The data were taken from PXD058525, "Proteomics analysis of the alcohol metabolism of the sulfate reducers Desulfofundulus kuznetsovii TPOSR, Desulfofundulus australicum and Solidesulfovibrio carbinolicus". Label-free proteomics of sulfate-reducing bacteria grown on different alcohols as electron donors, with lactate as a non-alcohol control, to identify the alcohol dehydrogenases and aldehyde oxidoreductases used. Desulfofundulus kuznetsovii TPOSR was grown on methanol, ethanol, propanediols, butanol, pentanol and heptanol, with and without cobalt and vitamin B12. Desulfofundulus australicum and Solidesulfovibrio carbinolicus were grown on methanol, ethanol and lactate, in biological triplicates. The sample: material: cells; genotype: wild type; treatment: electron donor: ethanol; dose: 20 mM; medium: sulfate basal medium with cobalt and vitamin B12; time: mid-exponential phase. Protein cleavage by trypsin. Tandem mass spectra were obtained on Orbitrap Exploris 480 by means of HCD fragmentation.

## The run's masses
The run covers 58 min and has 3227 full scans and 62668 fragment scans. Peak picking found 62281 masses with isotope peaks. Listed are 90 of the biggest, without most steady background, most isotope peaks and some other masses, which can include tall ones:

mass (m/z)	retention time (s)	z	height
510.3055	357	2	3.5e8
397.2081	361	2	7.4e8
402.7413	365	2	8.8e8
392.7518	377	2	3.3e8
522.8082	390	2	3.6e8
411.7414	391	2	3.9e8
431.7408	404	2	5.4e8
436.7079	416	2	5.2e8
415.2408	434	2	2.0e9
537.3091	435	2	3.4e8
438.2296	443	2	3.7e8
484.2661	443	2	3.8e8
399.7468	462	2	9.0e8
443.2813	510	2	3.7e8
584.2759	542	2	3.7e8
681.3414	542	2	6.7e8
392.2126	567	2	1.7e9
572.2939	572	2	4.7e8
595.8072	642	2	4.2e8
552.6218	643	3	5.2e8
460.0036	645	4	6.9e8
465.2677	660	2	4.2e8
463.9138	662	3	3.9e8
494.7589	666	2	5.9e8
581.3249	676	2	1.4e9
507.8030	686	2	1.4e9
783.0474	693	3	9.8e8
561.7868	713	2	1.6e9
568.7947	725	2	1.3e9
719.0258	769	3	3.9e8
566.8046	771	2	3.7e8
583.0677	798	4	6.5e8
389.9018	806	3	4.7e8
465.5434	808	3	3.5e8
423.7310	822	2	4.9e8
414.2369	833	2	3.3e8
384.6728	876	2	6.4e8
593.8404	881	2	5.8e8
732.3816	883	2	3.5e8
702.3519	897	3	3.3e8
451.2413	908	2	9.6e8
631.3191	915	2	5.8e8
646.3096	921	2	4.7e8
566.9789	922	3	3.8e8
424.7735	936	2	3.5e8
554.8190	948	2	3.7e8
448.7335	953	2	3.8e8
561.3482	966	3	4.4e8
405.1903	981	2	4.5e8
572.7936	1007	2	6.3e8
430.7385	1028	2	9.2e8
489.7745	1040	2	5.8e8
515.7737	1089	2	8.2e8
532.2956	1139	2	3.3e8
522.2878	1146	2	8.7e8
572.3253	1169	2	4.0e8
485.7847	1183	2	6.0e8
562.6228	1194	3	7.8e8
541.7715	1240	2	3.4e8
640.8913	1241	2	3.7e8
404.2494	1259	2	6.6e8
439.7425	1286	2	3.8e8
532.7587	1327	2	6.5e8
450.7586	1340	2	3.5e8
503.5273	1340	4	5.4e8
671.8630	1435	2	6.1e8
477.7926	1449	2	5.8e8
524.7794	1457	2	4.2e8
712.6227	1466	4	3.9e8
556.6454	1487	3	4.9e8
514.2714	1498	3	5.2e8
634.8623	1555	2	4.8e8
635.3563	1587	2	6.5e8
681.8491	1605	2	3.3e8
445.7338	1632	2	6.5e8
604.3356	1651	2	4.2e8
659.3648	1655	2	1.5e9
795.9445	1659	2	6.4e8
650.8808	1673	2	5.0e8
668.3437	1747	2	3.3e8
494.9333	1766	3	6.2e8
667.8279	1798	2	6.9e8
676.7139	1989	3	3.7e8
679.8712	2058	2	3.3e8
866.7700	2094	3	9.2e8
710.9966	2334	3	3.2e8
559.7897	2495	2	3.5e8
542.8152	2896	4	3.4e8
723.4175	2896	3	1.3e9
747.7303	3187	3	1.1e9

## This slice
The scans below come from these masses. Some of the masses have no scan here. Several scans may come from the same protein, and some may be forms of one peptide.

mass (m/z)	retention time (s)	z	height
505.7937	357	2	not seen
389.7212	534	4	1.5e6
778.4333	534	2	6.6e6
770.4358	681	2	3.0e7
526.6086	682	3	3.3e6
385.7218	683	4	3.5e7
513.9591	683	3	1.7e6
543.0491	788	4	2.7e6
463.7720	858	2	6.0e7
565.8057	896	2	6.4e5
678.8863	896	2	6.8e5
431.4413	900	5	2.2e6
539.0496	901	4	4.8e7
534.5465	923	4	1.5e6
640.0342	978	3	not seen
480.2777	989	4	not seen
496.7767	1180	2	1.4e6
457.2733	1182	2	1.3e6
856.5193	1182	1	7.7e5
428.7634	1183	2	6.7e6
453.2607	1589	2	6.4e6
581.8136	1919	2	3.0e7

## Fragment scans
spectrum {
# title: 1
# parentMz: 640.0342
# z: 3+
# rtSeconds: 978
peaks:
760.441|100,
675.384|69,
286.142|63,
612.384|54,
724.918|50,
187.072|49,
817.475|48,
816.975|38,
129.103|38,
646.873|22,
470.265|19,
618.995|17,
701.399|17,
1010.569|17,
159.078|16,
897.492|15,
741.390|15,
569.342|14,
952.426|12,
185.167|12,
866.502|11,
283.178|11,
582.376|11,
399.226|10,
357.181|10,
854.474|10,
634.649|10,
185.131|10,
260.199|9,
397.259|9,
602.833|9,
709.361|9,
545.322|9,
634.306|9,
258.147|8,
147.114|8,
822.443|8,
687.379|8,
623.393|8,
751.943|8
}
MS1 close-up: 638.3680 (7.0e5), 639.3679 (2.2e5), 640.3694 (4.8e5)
ID: GEVIAVGPGKLAEDGKHLK
Confidence: firm, 99%
Competing matches: nothing close
Protein: Co-chaperonin GroES (groES, A0A4P6HPJ2, Solidesulfovibrio carbinolicus)
Fragment assignments: 147.11 = y1 | 260.20 = y2 | 397.26 = y3 | 582.38 = y5 | 897.49 = y8 | 1010.57 = y9 | 646.87 = y12++ | 675.38 = y13++ | 724.92 = y14++ | 760.44 = y15++ | 816.98 = y16++ | 187.07 = b2 | 286.14 = b3 | 399.23 = b4 | 470.27 = b5 | 129.10 = y1-H2O | 283.18 = y5-NH3++ | 602.83 = b13-NH3++ | 159.08 = a2 | 258.15 = a3 | 185.13 = int IA | 817.48 = y16++ 13C

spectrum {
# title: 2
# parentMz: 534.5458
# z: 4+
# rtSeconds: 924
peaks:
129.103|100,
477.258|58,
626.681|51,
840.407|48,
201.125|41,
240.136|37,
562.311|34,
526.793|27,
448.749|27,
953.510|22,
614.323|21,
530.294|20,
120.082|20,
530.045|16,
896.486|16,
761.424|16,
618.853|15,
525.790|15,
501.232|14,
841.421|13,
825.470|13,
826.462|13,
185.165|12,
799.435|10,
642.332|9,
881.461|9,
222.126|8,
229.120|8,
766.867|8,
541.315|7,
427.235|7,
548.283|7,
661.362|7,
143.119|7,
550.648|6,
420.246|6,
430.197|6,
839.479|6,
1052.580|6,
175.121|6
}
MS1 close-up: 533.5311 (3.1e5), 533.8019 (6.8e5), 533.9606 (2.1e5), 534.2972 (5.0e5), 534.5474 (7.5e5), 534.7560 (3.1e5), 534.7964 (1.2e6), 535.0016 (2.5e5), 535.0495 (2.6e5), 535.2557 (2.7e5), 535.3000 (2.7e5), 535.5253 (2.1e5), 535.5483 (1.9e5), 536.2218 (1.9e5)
ID: EKPMKGEVIAVGPGKLAED[-18.0106]GK
Confidence: fair, 65%
Competing matches: EKPMKGEVIAVGPGKLAE[-18.0106]DGK [speculative, 25%]; another sequence or form [speculative, 10%]
The doubt is over which residue is modified.
Protein: Co-chaperonin GroES (groES, A0A4P6HPJ2, Solidesulfovibrio carbinolicus)
Fragment assignments, taking the likeliest candidate: 430.20 = y4 | 501.23 = y5 | 799.44 = y8 | 896.49 = y9 | 448.75 = y9++ | 953.51 = y10 | 477.26 = y10++ | 1052.58 = y11 | 526.79 = y11++ | 562.31 = y12++ | 618.85 = y13++ | 825.47 = y17++ | 550.65 = y17+++ | 626.68 = y19+++ | 761.42 = b15++ | 129.10 = y1-H2O | 240.14 = b2-H2O | 881.46 = b8-H2O | 530.05 = parent-H2O++++ | 530.29 = parent-NH3++++ | 201.13 = int EV-CO | 229.12 = int EV | 642.33 = int PMKGEV

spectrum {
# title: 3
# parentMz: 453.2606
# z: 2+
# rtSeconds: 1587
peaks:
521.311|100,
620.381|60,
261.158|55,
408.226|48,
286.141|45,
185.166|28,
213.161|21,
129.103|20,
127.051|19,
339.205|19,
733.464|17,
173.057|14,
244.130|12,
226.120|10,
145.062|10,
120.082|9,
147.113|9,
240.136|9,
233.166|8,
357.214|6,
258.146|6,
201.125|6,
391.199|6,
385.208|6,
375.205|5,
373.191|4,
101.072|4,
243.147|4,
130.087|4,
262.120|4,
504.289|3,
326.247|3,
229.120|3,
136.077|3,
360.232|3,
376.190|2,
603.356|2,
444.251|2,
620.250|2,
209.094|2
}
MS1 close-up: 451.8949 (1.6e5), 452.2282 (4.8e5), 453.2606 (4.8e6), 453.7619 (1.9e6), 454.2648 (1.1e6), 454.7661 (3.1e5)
ID: GDLVLFNK
Confidence: firm, 99%
Competing matches: nothing close
Protein: Co-chaperonin GroES (groES, A0A4P6HPJ2, Solidesulfovibrio carbinolicus)
Fragment assignments: 147.11 = y1 | 261.16 = y2 | 408.23 = y3 | 521.31 = y4 | 620.38 = y5 | 733.46 = y6 | 173.06 = b2 | 286.14 = b3 | 385.21 = b4 | 129.10 = y1-H2O | 130.09 = y1-NH3 | 243.15 = y2-H2O | 244.13 = y2-NH3 | 391.20 = y3-NH3 | 504.29 = y4-NH3 | 603.36 = y5-NH3 | 145.06 = a2 | 258.15 = a3 | 357.21 = a4 | 444.25 = parent-H2O++ | 185.17 = int LV-CO | 201.13 = int DL-CO | 213.16 = int LV | 229.12 = int DL | 262.12 = int FN | 326.25 = int LVL | 360.23 = int VLF | 375.21 = int LFN | 120.08 = immonium F

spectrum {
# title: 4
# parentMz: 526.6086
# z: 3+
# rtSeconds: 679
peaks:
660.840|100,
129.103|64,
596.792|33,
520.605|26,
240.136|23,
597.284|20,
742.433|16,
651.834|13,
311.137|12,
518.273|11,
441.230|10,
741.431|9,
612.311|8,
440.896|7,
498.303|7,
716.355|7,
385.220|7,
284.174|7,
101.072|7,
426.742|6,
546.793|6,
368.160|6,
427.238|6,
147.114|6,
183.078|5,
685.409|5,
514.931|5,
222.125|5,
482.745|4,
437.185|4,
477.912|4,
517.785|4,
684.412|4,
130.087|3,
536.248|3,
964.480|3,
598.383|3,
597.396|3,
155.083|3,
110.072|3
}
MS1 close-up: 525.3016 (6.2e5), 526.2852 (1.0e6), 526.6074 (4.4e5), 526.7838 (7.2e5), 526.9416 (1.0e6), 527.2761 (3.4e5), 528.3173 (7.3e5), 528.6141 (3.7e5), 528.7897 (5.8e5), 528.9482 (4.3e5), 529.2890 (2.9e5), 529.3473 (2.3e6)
ID: EKPMKGEVIAVGPGK with a calcium ion in place of two protons (+37.947 Da); the site is not settled
Confidence: tentative, 40%
Competing matches: another sequence or form [tentative, 60%]
Protein: Co-chaperonin GroES (groES, A0A4P6HPJ2, Solidesulfovibrio carbinolicus), if the peptide is right
Fragment assignments: 147.11 = y1 | 964.48 = y10 | 482.75 = y10++ | 546.79 = y11++ | 612.31 = y12++ | 660.84 = y13++ | 440.90 = y13+++ | 716.36 = b14++ | 129.10 = y1-H2O | 130.09 = y1-NH3 | 651.83 = y13-H2O++ | 240.14 = b2-H2O | 520.61 = parent-H2O+++ | 155.08 = int GP | 441.23 = y13+++ 13C

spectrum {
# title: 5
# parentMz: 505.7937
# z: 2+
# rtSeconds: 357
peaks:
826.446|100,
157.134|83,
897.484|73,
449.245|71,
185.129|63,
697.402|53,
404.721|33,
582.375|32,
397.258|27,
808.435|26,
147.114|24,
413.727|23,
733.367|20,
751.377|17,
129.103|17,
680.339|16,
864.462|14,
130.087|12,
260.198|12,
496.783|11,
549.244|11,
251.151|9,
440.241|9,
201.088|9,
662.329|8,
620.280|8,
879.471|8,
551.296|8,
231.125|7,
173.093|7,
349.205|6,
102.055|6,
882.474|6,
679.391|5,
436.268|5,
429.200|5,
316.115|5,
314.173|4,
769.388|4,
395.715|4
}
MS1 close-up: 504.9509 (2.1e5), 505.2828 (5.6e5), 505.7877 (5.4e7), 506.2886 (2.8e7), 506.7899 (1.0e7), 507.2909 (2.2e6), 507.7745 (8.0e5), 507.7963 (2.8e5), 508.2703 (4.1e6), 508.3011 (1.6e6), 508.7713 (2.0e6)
Compared with scan 1, this peptide measures about 907.51 Da lighter. The peaks in common include scan 1's y1, y2, y3, y5 and y8.
ID: LAEDGKHLK
Confidence: good, 90%
Competing matches: nothing close
Protein: Co-chaperonin GroES (groES, A0A4P6HPJ2, Solidesulfovibrio carbinolicus)
Fragment assignments: 147.11 = y1 | 260.20 = y2 | 397.26 = y3 | 582.38 = y5 | 697.40 = y6 | 349.21 = y6++ | 826.45 = y7 | 413.73 = y7++ | 897.48 = y8 | 449.25 = y8++ | 185.13 = b2 | 314.17 = b3 | 429.20 = b4 | 751.38 = b7 | 864.46 = b8 | 129.10 = y1-H2O | 130.09 = y1-NH3 | 679.39 = y6-H2O | 808.44 = y7-H2O | 404.72 = y7-H2O++ | 879.47 = y8-H2O | 440.24 = y8-H2O++ | 733.37 = b7-H2O | 157.13 = a2 | 496.78 = parent-H2O++ | 173.09 = int AE-CO | 201.09 = int AE | 251.15 = int HL | 316.12 = int AED | 436.27 = int GKHL | 102.06 = immonium E

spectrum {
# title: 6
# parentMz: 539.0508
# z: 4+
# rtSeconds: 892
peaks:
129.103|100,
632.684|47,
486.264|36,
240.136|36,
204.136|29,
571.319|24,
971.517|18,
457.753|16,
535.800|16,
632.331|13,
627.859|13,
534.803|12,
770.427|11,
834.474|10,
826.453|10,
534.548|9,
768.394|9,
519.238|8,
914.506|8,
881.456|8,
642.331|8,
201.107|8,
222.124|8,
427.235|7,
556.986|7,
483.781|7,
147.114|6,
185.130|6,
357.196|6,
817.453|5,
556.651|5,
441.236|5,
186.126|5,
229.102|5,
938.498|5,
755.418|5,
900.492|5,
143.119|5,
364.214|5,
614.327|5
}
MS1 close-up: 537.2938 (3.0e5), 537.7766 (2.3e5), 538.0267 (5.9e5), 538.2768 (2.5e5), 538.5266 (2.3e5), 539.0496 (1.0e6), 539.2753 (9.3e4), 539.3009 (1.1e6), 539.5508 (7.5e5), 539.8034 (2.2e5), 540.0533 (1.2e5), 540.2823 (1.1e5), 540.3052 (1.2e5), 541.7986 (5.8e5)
ID: EKPMKGEVIAVGPGKLAEDGK
Confidence: firm, 99%
Competing matches: nothing close
Protein: Co-chaperonin GroES (groES, A0A4P6HPJ2, Solidesulfovibrio carbinolicus)
Fragment assignments: 147.11 = y1 | 204.14 = y2 | 519.24 = y5 | 632.33 = y6 | 817.45 = y8 | 914.51 = y9 | 457.75 = y9++ | 971.52 = y10 | 486.26 = y10++ | 535.80 = y11++ | 571.32 = y12++ | 627.86 = y13++ | 770.43 = y16++ | 834.47 = y17++ | 556.65 = y17+++ | 632.68 = y19+++ | 129.10 = y1-H2O | 186.13 = y2-H2O | 240.14 = b2-H2O | 881.46 = b8-H2O | 441.24 = b8-H2O++ | 534.55 = parent-H2O++++ | 185.13 = int IA | 201.11 = int PM-CO | 229.10 = int PM | 357.20 = int KPM | 642.33 = int PMKGEV | 534.80 = parent-H2O++++ 13C | 556.99 = y17+++ 13C

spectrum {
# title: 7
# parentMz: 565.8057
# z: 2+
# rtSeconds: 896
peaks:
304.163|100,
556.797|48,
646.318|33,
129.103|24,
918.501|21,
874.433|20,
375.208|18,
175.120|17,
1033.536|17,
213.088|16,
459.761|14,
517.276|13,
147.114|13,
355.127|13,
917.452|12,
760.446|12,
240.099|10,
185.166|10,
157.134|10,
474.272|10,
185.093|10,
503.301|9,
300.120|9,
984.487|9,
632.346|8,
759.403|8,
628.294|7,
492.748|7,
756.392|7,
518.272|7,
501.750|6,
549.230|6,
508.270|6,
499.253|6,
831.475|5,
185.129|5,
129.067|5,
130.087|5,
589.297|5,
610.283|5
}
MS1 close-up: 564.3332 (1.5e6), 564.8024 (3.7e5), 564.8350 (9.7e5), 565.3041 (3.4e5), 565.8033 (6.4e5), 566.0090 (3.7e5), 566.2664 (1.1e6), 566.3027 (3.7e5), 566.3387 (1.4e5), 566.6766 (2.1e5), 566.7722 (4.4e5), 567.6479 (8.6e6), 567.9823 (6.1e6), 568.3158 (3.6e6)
ID: PDSAKEKPMK
Confidence: good, 90%
Competing matches: nothing close
Protein: Co-chaperonin GroES (groES, A0A4P6HPJ2, Solidesulfovibrio carbinolicus)
Fragment assignments: 147.11 = y1 | 375.21 = y3 | 503.30 = y4 | 632.35 = y5 | 760.45 = y6 | 831.48 = y7 | 918.50 = y8 | 459.76 = y8++ | 1033.54 = y9 | 517.28 = y9++ | 213.09 = b2 | 300.12 = b3 | 499.25 = b5 | 628.29 = b6 | 756.39 = b7 | 984.49 = b9 | 492.75 = b9++ | 129.10 = y1-H2O | 130.09 = y1-NH3 | 508.27 = y9-H2O++ | 610.28 = b6-H2O | 185.09 = a2 | 556.80 = parent-H2O++

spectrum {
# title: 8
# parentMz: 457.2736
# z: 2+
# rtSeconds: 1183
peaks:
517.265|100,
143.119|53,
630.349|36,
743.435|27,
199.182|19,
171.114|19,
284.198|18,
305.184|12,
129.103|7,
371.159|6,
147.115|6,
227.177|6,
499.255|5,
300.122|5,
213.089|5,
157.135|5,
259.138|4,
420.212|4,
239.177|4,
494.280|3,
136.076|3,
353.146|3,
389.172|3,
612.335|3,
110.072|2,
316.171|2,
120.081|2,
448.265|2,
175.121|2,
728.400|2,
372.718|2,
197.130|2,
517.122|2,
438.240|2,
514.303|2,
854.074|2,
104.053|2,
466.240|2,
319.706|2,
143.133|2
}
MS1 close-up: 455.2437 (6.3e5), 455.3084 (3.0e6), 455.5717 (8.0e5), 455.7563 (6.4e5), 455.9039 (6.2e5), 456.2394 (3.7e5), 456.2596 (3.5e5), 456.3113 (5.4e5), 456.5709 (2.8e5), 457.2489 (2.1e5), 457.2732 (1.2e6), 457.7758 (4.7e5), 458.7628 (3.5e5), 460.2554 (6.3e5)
ID: GIIIPDSAK
Confidence: firm, 99%
Competing matches: nothing close
Protein: Co-chaperonin GroES (groES, A0A4P6HPJ2, Solidesulfovibrio carbinolicus)
Fragment assignments: 147.12 = y1 | 305.18 = y3 | 420.21 = y4 | 517.27 = y5 | 259.14 = y5++ | 630.35 = y6 | 743.44 = y7 | 171.11 = b2 | 284.20 = b3 | 129.10 = y1-H2O | 499.26 = y5-H2O | 612.34 = y6-H2O | 143.12 = a2 | 448.27 = parent-H2O++ | 199.18 = int II-CO | 213.09 = int PD | 227.18 = int II | 300.12 = int PDS | 371.16 = int PDSA

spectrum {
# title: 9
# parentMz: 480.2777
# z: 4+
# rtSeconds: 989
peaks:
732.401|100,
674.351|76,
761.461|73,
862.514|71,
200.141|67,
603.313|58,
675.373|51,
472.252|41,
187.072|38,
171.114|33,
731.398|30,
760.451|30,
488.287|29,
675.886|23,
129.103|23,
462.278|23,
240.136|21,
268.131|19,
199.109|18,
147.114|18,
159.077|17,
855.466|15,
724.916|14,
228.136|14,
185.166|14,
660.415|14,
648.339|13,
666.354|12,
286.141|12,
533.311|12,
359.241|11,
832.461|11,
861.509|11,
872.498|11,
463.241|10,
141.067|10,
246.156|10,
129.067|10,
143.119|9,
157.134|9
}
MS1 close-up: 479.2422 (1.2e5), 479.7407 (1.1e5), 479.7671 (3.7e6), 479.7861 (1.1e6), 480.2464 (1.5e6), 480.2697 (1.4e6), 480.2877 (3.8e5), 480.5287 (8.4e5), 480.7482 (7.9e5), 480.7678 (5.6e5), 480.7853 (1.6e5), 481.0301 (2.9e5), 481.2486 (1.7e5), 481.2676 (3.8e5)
Same neutral mass as scan 1, in a different charge state and at about the same time. The peaks in common include scan 1's b2, b3, y1 and y14++.
ID: GEVIAVGPGKLAEDGKHLK
Confidence: good, 90%
Competing matches: nothing close
Protein: Co-chaperonin GroES (groES, A0A4P6HPJ2, Solidesulfovibrio carbinolicus)
Fragment assignments: 147.11 = y1 | 724.92 = y14++ | 187.07 = b2 | 286.14 = b3 | 129.10 = y1-H2O | 268.13 = b3-H2O | 159.08 = a2
Likely interfering peptide: EGVADELAR (2+), giving 246.16 = y2 | 359.24 = y3 | 488.29 = y4 | 603.31 = y5 | 674.35 = y6

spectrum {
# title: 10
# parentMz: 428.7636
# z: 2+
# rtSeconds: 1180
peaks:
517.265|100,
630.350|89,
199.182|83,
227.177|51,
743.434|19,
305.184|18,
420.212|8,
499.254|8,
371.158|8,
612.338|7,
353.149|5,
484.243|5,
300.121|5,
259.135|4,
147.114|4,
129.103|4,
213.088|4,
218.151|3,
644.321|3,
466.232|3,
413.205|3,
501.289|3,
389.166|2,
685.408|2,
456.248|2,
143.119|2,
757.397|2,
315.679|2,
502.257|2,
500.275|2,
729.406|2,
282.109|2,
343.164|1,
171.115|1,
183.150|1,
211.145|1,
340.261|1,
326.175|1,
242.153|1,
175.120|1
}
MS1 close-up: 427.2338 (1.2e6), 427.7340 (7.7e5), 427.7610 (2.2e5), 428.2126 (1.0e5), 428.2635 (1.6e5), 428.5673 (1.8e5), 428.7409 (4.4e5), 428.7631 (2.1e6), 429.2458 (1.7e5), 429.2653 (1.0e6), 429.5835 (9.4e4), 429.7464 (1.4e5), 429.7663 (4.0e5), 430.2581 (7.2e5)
Compared with scan 8, the neutral mass is about 57.02 Da lighter. The two peak together, so the shorter may have broken off the longer in the ion source. Shared peaks include that scan's y1, y3, y4, y5, y5++, y6 and y7. Moved by the same mass: scan 8's b3 to 227.18 (b2 here).
ID: IIIPDSAK
Confidence: firm, 99%
Competing matches: nothing close
Protein: Co-chaperonin GroES (groES, A0A4P6HPJ2, Solidesulfovibrio carbinolicus)
Fragment assignments: 147.11 = y1 | 218.15 = y2 | 305.18 = y3 | 420.21 = y4 | 517.27 = y5 | 259.14 = y5++ | 630.35 = y6 | 315.68 = y6++ | 743.43 = y7 | 227.18 = b2 | 340.26 = b3 | 129.10 = y1-H2O | 499.25 = y5-H2O | 612.34 = y6-H2O | 199.18 = a2 | 183.15 = int IP-CO | 211.15 = int IP | 213.09 = int PD | 282.11 = int PDS-H2O | 300.12 = int PDS | 326.18 = int IPD | 371.16 = int PDSA | 413.21 = int IPDS

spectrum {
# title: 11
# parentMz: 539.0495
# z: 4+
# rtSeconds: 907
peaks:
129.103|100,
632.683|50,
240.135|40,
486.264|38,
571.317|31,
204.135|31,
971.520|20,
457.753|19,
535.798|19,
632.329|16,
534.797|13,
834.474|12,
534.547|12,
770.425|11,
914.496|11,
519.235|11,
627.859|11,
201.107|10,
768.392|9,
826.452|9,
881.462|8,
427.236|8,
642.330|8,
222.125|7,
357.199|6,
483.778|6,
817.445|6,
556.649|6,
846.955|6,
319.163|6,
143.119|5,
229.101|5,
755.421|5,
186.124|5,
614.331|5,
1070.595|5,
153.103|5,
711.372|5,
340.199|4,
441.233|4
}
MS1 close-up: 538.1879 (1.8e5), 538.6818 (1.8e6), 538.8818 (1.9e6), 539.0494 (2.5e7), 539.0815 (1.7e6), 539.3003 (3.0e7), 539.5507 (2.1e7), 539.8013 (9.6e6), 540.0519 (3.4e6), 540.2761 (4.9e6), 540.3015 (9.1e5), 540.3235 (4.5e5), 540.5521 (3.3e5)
The same precursor as scan 6 and at about the same time. Shared peaks include scan 6's y10++, y11++, y12++, y13++, y16++, y17++, y17+++ and y19+++.
ID: EKPMKGEVIAVGPGKLAEDGK
Confidence: firm, 99%
Competing matches: nothing close
Protein: Co-chaperonin GroES (groES, A0A4P6HPJ2, Solidesulfovibrio carbinolicus)
Fragment assignments: 204.14 = y2 | 319.16 = y3 | 632.33 = y6 | 817.45 = y8 | 914.50 = y9 | 457.75 = y9++ | 971.52 = y10 | 486.26 = y10++ | 1070.60 = y11 | 535.80 = y11++ | 571.32 = y12++ | 627.86 = y13++ | 770.43 = y16++ | 834.47 = y17++ | 556.65 = y17+++ | 632.68 = y19+++ | 614.33 = b5 | 129.10 = y1-H2O | 186.12 = y2-H2O | 240.14 = b2-H2O | 881.46 = b8-H2O | 441.23 = b8-H2O++ | 534.55 = parent-H2O++++ | 534.80 = parent-NH3++++ | 201.11 = int PM-CO | 229.10 = int PM | 340.20 = int GPGK | 357.20 = int KPM | 642.33 = int PMKGEV

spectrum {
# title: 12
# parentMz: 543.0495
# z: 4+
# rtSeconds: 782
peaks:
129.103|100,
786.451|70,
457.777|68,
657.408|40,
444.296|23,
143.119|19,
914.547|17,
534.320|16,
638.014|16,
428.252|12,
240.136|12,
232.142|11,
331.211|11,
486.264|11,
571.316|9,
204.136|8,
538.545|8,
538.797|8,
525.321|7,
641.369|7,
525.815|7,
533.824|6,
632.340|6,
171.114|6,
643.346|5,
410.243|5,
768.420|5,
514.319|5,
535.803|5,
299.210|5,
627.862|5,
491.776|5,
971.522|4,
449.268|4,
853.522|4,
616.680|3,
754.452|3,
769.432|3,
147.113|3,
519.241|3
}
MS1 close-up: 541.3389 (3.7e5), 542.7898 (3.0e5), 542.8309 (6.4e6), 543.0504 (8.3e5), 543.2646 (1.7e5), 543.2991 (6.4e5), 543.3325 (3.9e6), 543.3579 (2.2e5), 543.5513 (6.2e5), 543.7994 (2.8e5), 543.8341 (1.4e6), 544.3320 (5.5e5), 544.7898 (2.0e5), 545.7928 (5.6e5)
Against scan 6, this peptide measures about 15.99 Da heavier. The peaks in common include scan 6's y2, y5, y6, y10, y10++, y11++, y12++ and y13++. Moved by the same mass, divided by the ion's charge: scan 6's y19+++ to 638.01.
ID: EKPM[+15.9949]KGEVIAVGPGKLAEDGK
Confidence: good, 90%
Competing matches: nothing close
Protein: Co-chaperonin GroES (groES, A0A4P6HPJ2, Solidesulfovibrio carbinolicus)
Fragment assignments: 147.11 = y1 | 204.14 = y2 | 519.24 = y5 | 632.34 = y6 | 971.52 = y10 | 486.26 = y10++ | 535.80 = y11++ | 571.32 = y12++ | 627.86 = y13++ | 638.01 = y19+++ | 769.43 = b15++ | 129.10 = y1-H2O | 240.14 = b2-H2O | 538.55 = parent-H2O++++ | 538.80 = parent-NH3++++
Likely interfering peptide: GLKENVIVGR (2+), giving 171.11 = b2 | 232.14 = y2 | 299.21 = b3 | 331.21 = y3 | 428.25 = b4 | 444.30 = y4 | 641.37 = b6 | 657.41 = y6 | 754.45 = b7 | 786.45 = y7 | 853.52 = b8 | 914.55 = y8

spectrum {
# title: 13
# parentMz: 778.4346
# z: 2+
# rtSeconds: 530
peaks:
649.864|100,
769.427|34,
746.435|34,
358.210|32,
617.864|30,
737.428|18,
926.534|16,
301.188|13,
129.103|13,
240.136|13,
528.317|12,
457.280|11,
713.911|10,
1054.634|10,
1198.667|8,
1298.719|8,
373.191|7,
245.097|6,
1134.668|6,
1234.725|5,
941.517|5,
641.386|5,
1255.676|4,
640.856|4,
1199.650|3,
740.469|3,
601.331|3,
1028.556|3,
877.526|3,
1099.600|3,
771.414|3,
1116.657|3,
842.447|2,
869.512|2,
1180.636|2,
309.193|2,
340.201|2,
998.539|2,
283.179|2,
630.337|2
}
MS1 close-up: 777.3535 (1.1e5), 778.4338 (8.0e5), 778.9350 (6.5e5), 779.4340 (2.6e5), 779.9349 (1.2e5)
ID: EKPM[+15.9949]KGEVIAVGPGK
Confidence: firm, 99%
Competing matches: nothing close
Protein: Co-chaperonin GroES (groES, A0A4P6HPJ2, Solidesulfovibrio carbinolicus)
Fragment assignments: 301.19 = y3 | 358.21 = y4 | 457.28 = y5 | 528.32 = y6 | 740.47 = y8 | 869.51 = y9 | 926.53 = y10 | 1054.63 = y11 | 601.33 = y12++ | 1298.72 = y13 | 649.86 = y13++ | 713.91 = y14++ | 630.34 = b5 | 1028.56 = b9 | 1255.68 = b12 | 129.10 = y1-H2O | 283.18 = y3-H2O | 340.20 = y4-H2O | 1234.73 = y13-CH4SO | 617.86 = y13-CH4SO++ | 640.86 = y13-H2O++ | 240.14 = b2-H2O | 1180.64 = b11-H2O | 746.44 = parent-CH4SO++ | 769.43 = parent-H2O++ | 245.10 = int PM[+15.9949] | 373.19 = int KPM[+15.9949]

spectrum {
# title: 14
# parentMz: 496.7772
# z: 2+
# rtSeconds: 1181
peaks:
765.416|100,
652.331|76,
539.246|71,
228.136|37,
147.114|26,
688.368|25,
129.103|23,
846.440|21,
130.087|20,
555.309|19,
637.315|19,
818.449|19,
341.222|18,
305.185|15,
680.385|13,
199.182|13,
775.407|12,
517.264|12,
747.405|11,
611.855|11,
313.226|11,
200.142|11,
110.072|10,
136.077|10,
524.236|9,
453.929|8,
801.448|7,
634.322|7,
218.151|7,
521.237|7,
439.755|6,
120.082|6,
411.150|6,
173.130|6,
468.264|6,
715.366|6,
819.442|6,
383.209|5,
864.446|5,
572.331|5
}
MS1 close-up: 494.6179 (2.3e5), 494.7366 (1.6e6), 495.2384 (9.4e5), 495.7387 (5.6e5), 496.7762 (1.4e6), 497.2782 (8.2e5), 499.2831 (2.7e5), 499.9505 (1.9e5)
Compared with scan 10, this peptide measures about 136.03 Da heavier. Shared peaks include scan 10's y1, y2 and y3.
ID: GGIIIPDSAK, carrying a sodium ion in place of a proton (+21.982 Da) at an undetermined site
Confidence: good, 90%
Competing matches: nothing close
Protein: Co-chaperonin GroES (groES, A0A4P6HPJ2, Solidesulfovibrio carbinolicus)
Fragment assignments: 147.11 = y1 | 218.15 = y2 | 305.19 = y3 | 539.25 = y5 | 652.33 = y6 | 765.42 = y7 | 383.21 = y7++ | 439.76 = y8++ | 468.26 = y9++ | 228.14 = b3 | 341.22 = b4 | 688.37 = b7 | 775.41 = b8 | 846.44 = b9 | 129.10 = y1-H2O | 130.09 = y1-NH3 | 521.24 = y5-H2O | 634.32 = y6-H2O | 747.41 = y7-H2O | 200.14 = a3 | 313.23 = a4 | 818.45 = a9

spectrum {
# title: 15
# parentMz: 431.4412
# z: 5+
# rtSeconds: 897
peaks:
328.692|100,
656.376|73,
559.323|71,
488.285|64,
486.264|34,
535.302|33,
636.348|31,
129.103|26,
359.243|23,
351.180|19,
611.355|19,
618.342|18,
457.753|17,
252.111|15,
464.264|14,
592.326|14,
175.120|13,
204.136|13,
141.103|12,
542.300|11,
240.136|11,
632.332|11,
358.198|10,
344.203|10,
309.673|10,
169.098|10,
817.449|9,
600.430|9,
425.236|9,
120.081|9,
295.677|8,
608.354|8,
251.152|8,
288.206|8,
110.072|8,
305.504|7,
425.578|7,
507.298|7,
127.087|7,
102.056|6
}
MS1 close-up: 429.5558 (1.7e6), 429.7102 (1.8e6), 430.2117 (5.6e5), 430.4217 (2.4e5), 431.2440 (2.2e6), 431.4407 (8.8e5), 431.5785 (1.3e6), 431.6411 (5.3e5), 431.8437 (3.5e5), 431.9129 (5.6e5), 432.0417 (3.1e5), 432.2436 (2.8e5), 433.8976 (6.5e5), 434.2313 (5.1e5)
The same neutral mass as scan 11, in a different charge state and at about the same time. The peaks in common include scan 11's y2, y6, y8, y9++ and y10++.
ID: EKPMKGEVIAVGPGKLAEDGK
Confidence: good, 90%
Competing matches: nothing close
Protein: Co-chaperonin GroES (groES, A0A4P6HPJ2, Solidesulfovibrio carbinolicus)
Fragment assignments: 204.14 = y2 | 632.33 = y6 | 817.45 = y8 | 457.75 = y9++ | 305.50 = y9+++ | 486.26 = y10++ | 542.30 = b10++ | 129.10 = y1-H2O | 240.14 = b2-H2O | 169.10 = b3-H2O++ | 102.06 = a1
Likely interfering peptide: GGHVLATPAEAIR (3+), giving 175.12 = y1 | 252.11 = b3 | 288.21 = y2 | 351.18 = b4 | 359.24 = y3 | 464.26 = b5 | 488.29 = y4 | 535.30 = b6 | 559.32 = y5 | 636.35 = b7 | 656.38 = y6

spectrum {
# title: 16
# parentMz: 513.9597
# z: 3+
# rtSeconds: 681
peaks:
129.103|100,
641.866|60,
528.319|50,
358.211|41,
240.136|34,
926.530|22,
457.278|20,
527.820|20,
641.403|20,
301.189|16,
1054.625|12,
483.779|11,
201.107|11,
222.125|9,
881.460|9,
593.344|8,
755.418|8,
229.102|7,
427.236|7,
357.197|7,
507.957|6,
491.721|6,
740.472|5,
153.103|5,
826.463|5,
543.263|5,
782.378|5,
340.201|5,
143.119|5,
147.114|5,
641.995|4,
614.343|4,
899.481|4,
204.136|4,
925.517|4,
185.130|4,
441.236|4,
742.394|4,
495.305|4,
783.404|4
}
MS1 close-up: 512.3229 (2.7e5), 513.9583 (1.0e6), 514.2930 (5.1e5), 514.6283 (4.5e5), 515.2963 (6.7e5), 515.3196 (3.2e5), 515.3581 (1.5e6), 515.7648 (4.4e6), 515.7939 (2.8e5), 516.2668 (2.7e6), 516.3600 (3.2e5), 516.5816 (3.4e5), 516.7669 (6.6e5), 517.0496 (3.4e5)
Compared with scan 13, the neutral mass is about 16.00 Da lighter. The peaks in common include that scan's y3, y4, y5, y6, y8, y10 and y11. Shifted by that mass, divided by the ion's charge: scan 13's b5 to 614.34, y12++ to 593.34, y13++ to 641.87.
ID: EKPMKGEVIAVGPGK
Confidence: firm, 99%
Competing matches: nothing close
Protein: Co-chaperonin GroES (groES, A0A4P6HPJ2, Solidesulfovibrio carbinolicus)
Fragment assignments: 147.11 = y1 | 204.14 = y2 | 301.19 = y3 | 358.21 = y4 | 457.28 = y5 | 528.32 = y6 | 641.40 = y7 | 740.47 = y8 | 926.53 = y10 | 1054.63 = y11 | 527.82 = y11++ | 593.34 = y12++ | 641.87 = y13++ | 614.34 = b5 | 899.48 = b8 | 129.10 = y1-H2O | 340.20 = y4-H2O | 240.14 = b2-H2O | 881.46 = b8-H2O | 441.24 = b8-H2O++ | 507.96 = parent-H2O+++ | 185.13 = int IA | 201.11 = int PM-CO | 229.10 = int PM | 357.20 = int KPM | 543.26 = int PMKGE

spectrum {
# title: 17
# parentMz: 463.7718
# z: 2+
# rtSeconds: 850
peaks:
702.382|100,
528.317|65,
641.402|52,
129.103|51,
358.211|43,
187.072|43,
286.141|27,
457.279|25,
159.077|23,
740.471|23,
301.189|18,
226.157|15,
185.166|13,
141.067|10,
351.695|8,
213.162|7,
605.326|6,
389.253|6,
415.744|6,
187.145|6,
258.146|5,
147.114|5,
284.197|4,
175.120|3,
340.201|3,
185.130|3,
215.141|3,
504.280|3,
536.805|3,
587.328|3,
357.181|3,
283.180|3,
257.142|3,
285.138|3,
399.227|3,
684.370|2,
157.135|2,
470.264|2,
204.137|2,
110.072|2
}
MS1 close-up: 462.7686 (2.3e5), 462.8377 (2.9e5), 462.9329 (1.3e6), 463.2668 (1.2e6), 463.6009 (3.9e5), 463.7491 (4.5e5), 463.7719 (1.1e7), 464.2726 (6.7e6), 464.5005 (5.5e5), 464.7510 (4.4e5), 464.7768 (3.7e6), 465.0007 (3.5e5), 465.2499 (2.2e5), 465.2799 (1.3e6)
Against scan 16, this peptide measures about 613.33 Da lighter. The peaks in common include scan 16's y1, y2, y3, y4, y5, y6, y7 and y8.
ID: GEVIAVGPGK
Confidence: firm, 99%
Competing matches: nothing close
Protein: Co-chaperonin GroES (groES, A0A4P6HPJ2, Solidesulfovibrio carbinolicus)
Fragment assignments: 147.11 = y1 | 204.14 = y2 | 301.19 = y3 | 358.21 = y4 | 457.28 = y5 | 528.32 = y6 | 641.40 = y7 | 740.47 = y8 | 187.07 = b2 | 286.14 = b3 | 399.23 = b4 | 470.26 = b5 | 129.10 = y1-H2O | 283.18 = y3-H2O | 340.20 = y4-H2O | 159.08 = a2 | 258.15 = a3 | 157.14 = int IA-CO | 185.13 = int IA | 185.17 = int VI-CO | 213.16 = int VI | 284.20 = int VIA

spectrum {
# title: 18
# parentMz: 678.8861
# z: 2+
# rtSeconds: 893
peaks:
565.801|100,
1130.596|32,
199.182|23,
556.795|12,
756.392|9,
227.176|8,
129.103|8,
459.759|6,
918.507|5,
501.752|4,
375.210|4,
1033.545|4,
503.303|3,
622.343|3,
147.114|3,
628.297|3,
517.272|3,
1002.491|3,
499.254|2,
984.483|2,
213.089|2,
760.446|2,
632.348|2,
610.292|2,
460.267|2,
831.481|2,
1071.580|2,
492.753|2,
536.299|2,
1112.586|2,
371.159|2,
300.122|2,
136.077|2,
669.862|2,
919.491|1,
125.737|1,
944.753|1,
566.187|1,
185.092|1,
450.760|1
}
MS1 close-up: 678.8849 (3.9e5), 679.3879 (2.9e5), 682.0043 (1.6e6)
Against scan 7, the neutral mass is about 226.16 Da heavier. Recurring here: that scan's y4, y5, y6, y7, y8, y8++, y9 and y9++.
ID: IIPDSAKEKPMK
Confidence: firm, 99%
Competing matches: nothing close
Protein: Co-chaperonin GroES (groES, A0A4P6HPJ2, Solidesulfovibrio carbinolicus)
Fragment assignments: 147.11 = y1 | 375.21 = y3 | 503.30 = y4 | 632.35 = y5 | 760.45 = y6 | 831.48 = y7 | 918.51 = y8 | 459.76 = y8++ | 1033.55 = y9 | 517.27 = y9++ | 1130.60 = y10 | 565.80 = y10++ | 622.34 = y11++ | 227.18 = b2 | 129.10 = y1-H2O | 450.76 = y8-H2O++ | 1112.59 = y10-H2O | 556.80 = y10-H2O++ | 199.18 = a2 | 185.09 = int PD-CO | 213.09 = int PD | 300.12 = int PDS | 371.16 = int PDSA | 499.25 = int PDSAK | 628.30 = int PDSAKE

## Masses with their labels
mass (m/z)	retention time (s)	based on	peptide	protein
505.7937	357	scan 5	LAEDGKHLK	groES
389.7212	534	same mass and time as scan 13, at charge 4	EKPM[+15.9949]KGEVIAVGPGK	groES
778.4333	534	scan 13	EKPM[+15.9949]KGEVIAVGPGK	groES
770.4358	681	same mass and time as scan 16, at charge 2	EKPMKGEVIAVGPGK	groES
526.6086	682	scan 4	EKPMKGEVIAVGPGK and a calcium ion in place of two protons (+37.947 Da), position not fixed by the fragments (only a guess)	groES, if the peptide is right
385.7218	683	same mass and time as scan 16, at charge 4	EKPMKGEVIAVGPGK	groES
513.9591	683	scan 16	EKPMKGEVIAVGPGK	groES
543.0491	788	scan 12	EKPM[+15.9949]KGEVIAVGPGKLAEDGK	groES
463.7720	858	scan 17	GEVIAVGPGK	groES
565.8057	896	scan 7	PDSAKEKPMK	groES
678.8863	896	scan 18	IIPDSAKEKPMK	groES
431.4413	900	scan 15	EKPMKGEVIAVGPGKLAEDGK	groES
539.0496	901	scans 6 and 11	EKPMKGEVIAVGPGKLAEDGK	groES
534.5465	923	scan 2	EKPMKGEVIAVGPGKLAED[-18.0106]GK (site uncertain)	groES
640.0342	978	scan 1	GEVIAVGPGKLAEDGKHLK	groES
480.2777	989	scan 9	GEVIAVGPGKLAEDGKHLK	groES
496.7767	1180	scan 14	GGIIIPDSAK plus a sodium ion in place of a proton (+21.982 Da), site not determined	groES
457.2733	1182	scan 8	GIIIPDSAK	groES
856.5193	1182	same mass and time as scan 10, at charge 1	IIIPDSAK	groES
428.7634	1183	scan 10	IIIPDSAK	groES
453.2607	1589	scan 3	GDLVLFNK	groES
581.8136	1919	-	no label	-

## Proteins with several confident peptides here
- Scans 1, 2, 3, 5, 6, 7, 8, 9, 10, 11, 12, 13, 14, 15, 16, 17 and 18: 11 peptides of Co-chaperonin GroES (groES, A0A4P6HPJ2, Solidesulfovibrio carbinolicus). These scans cover residues 23-56 and 62-69 of its 96 residues. Scan 4 may belong here too.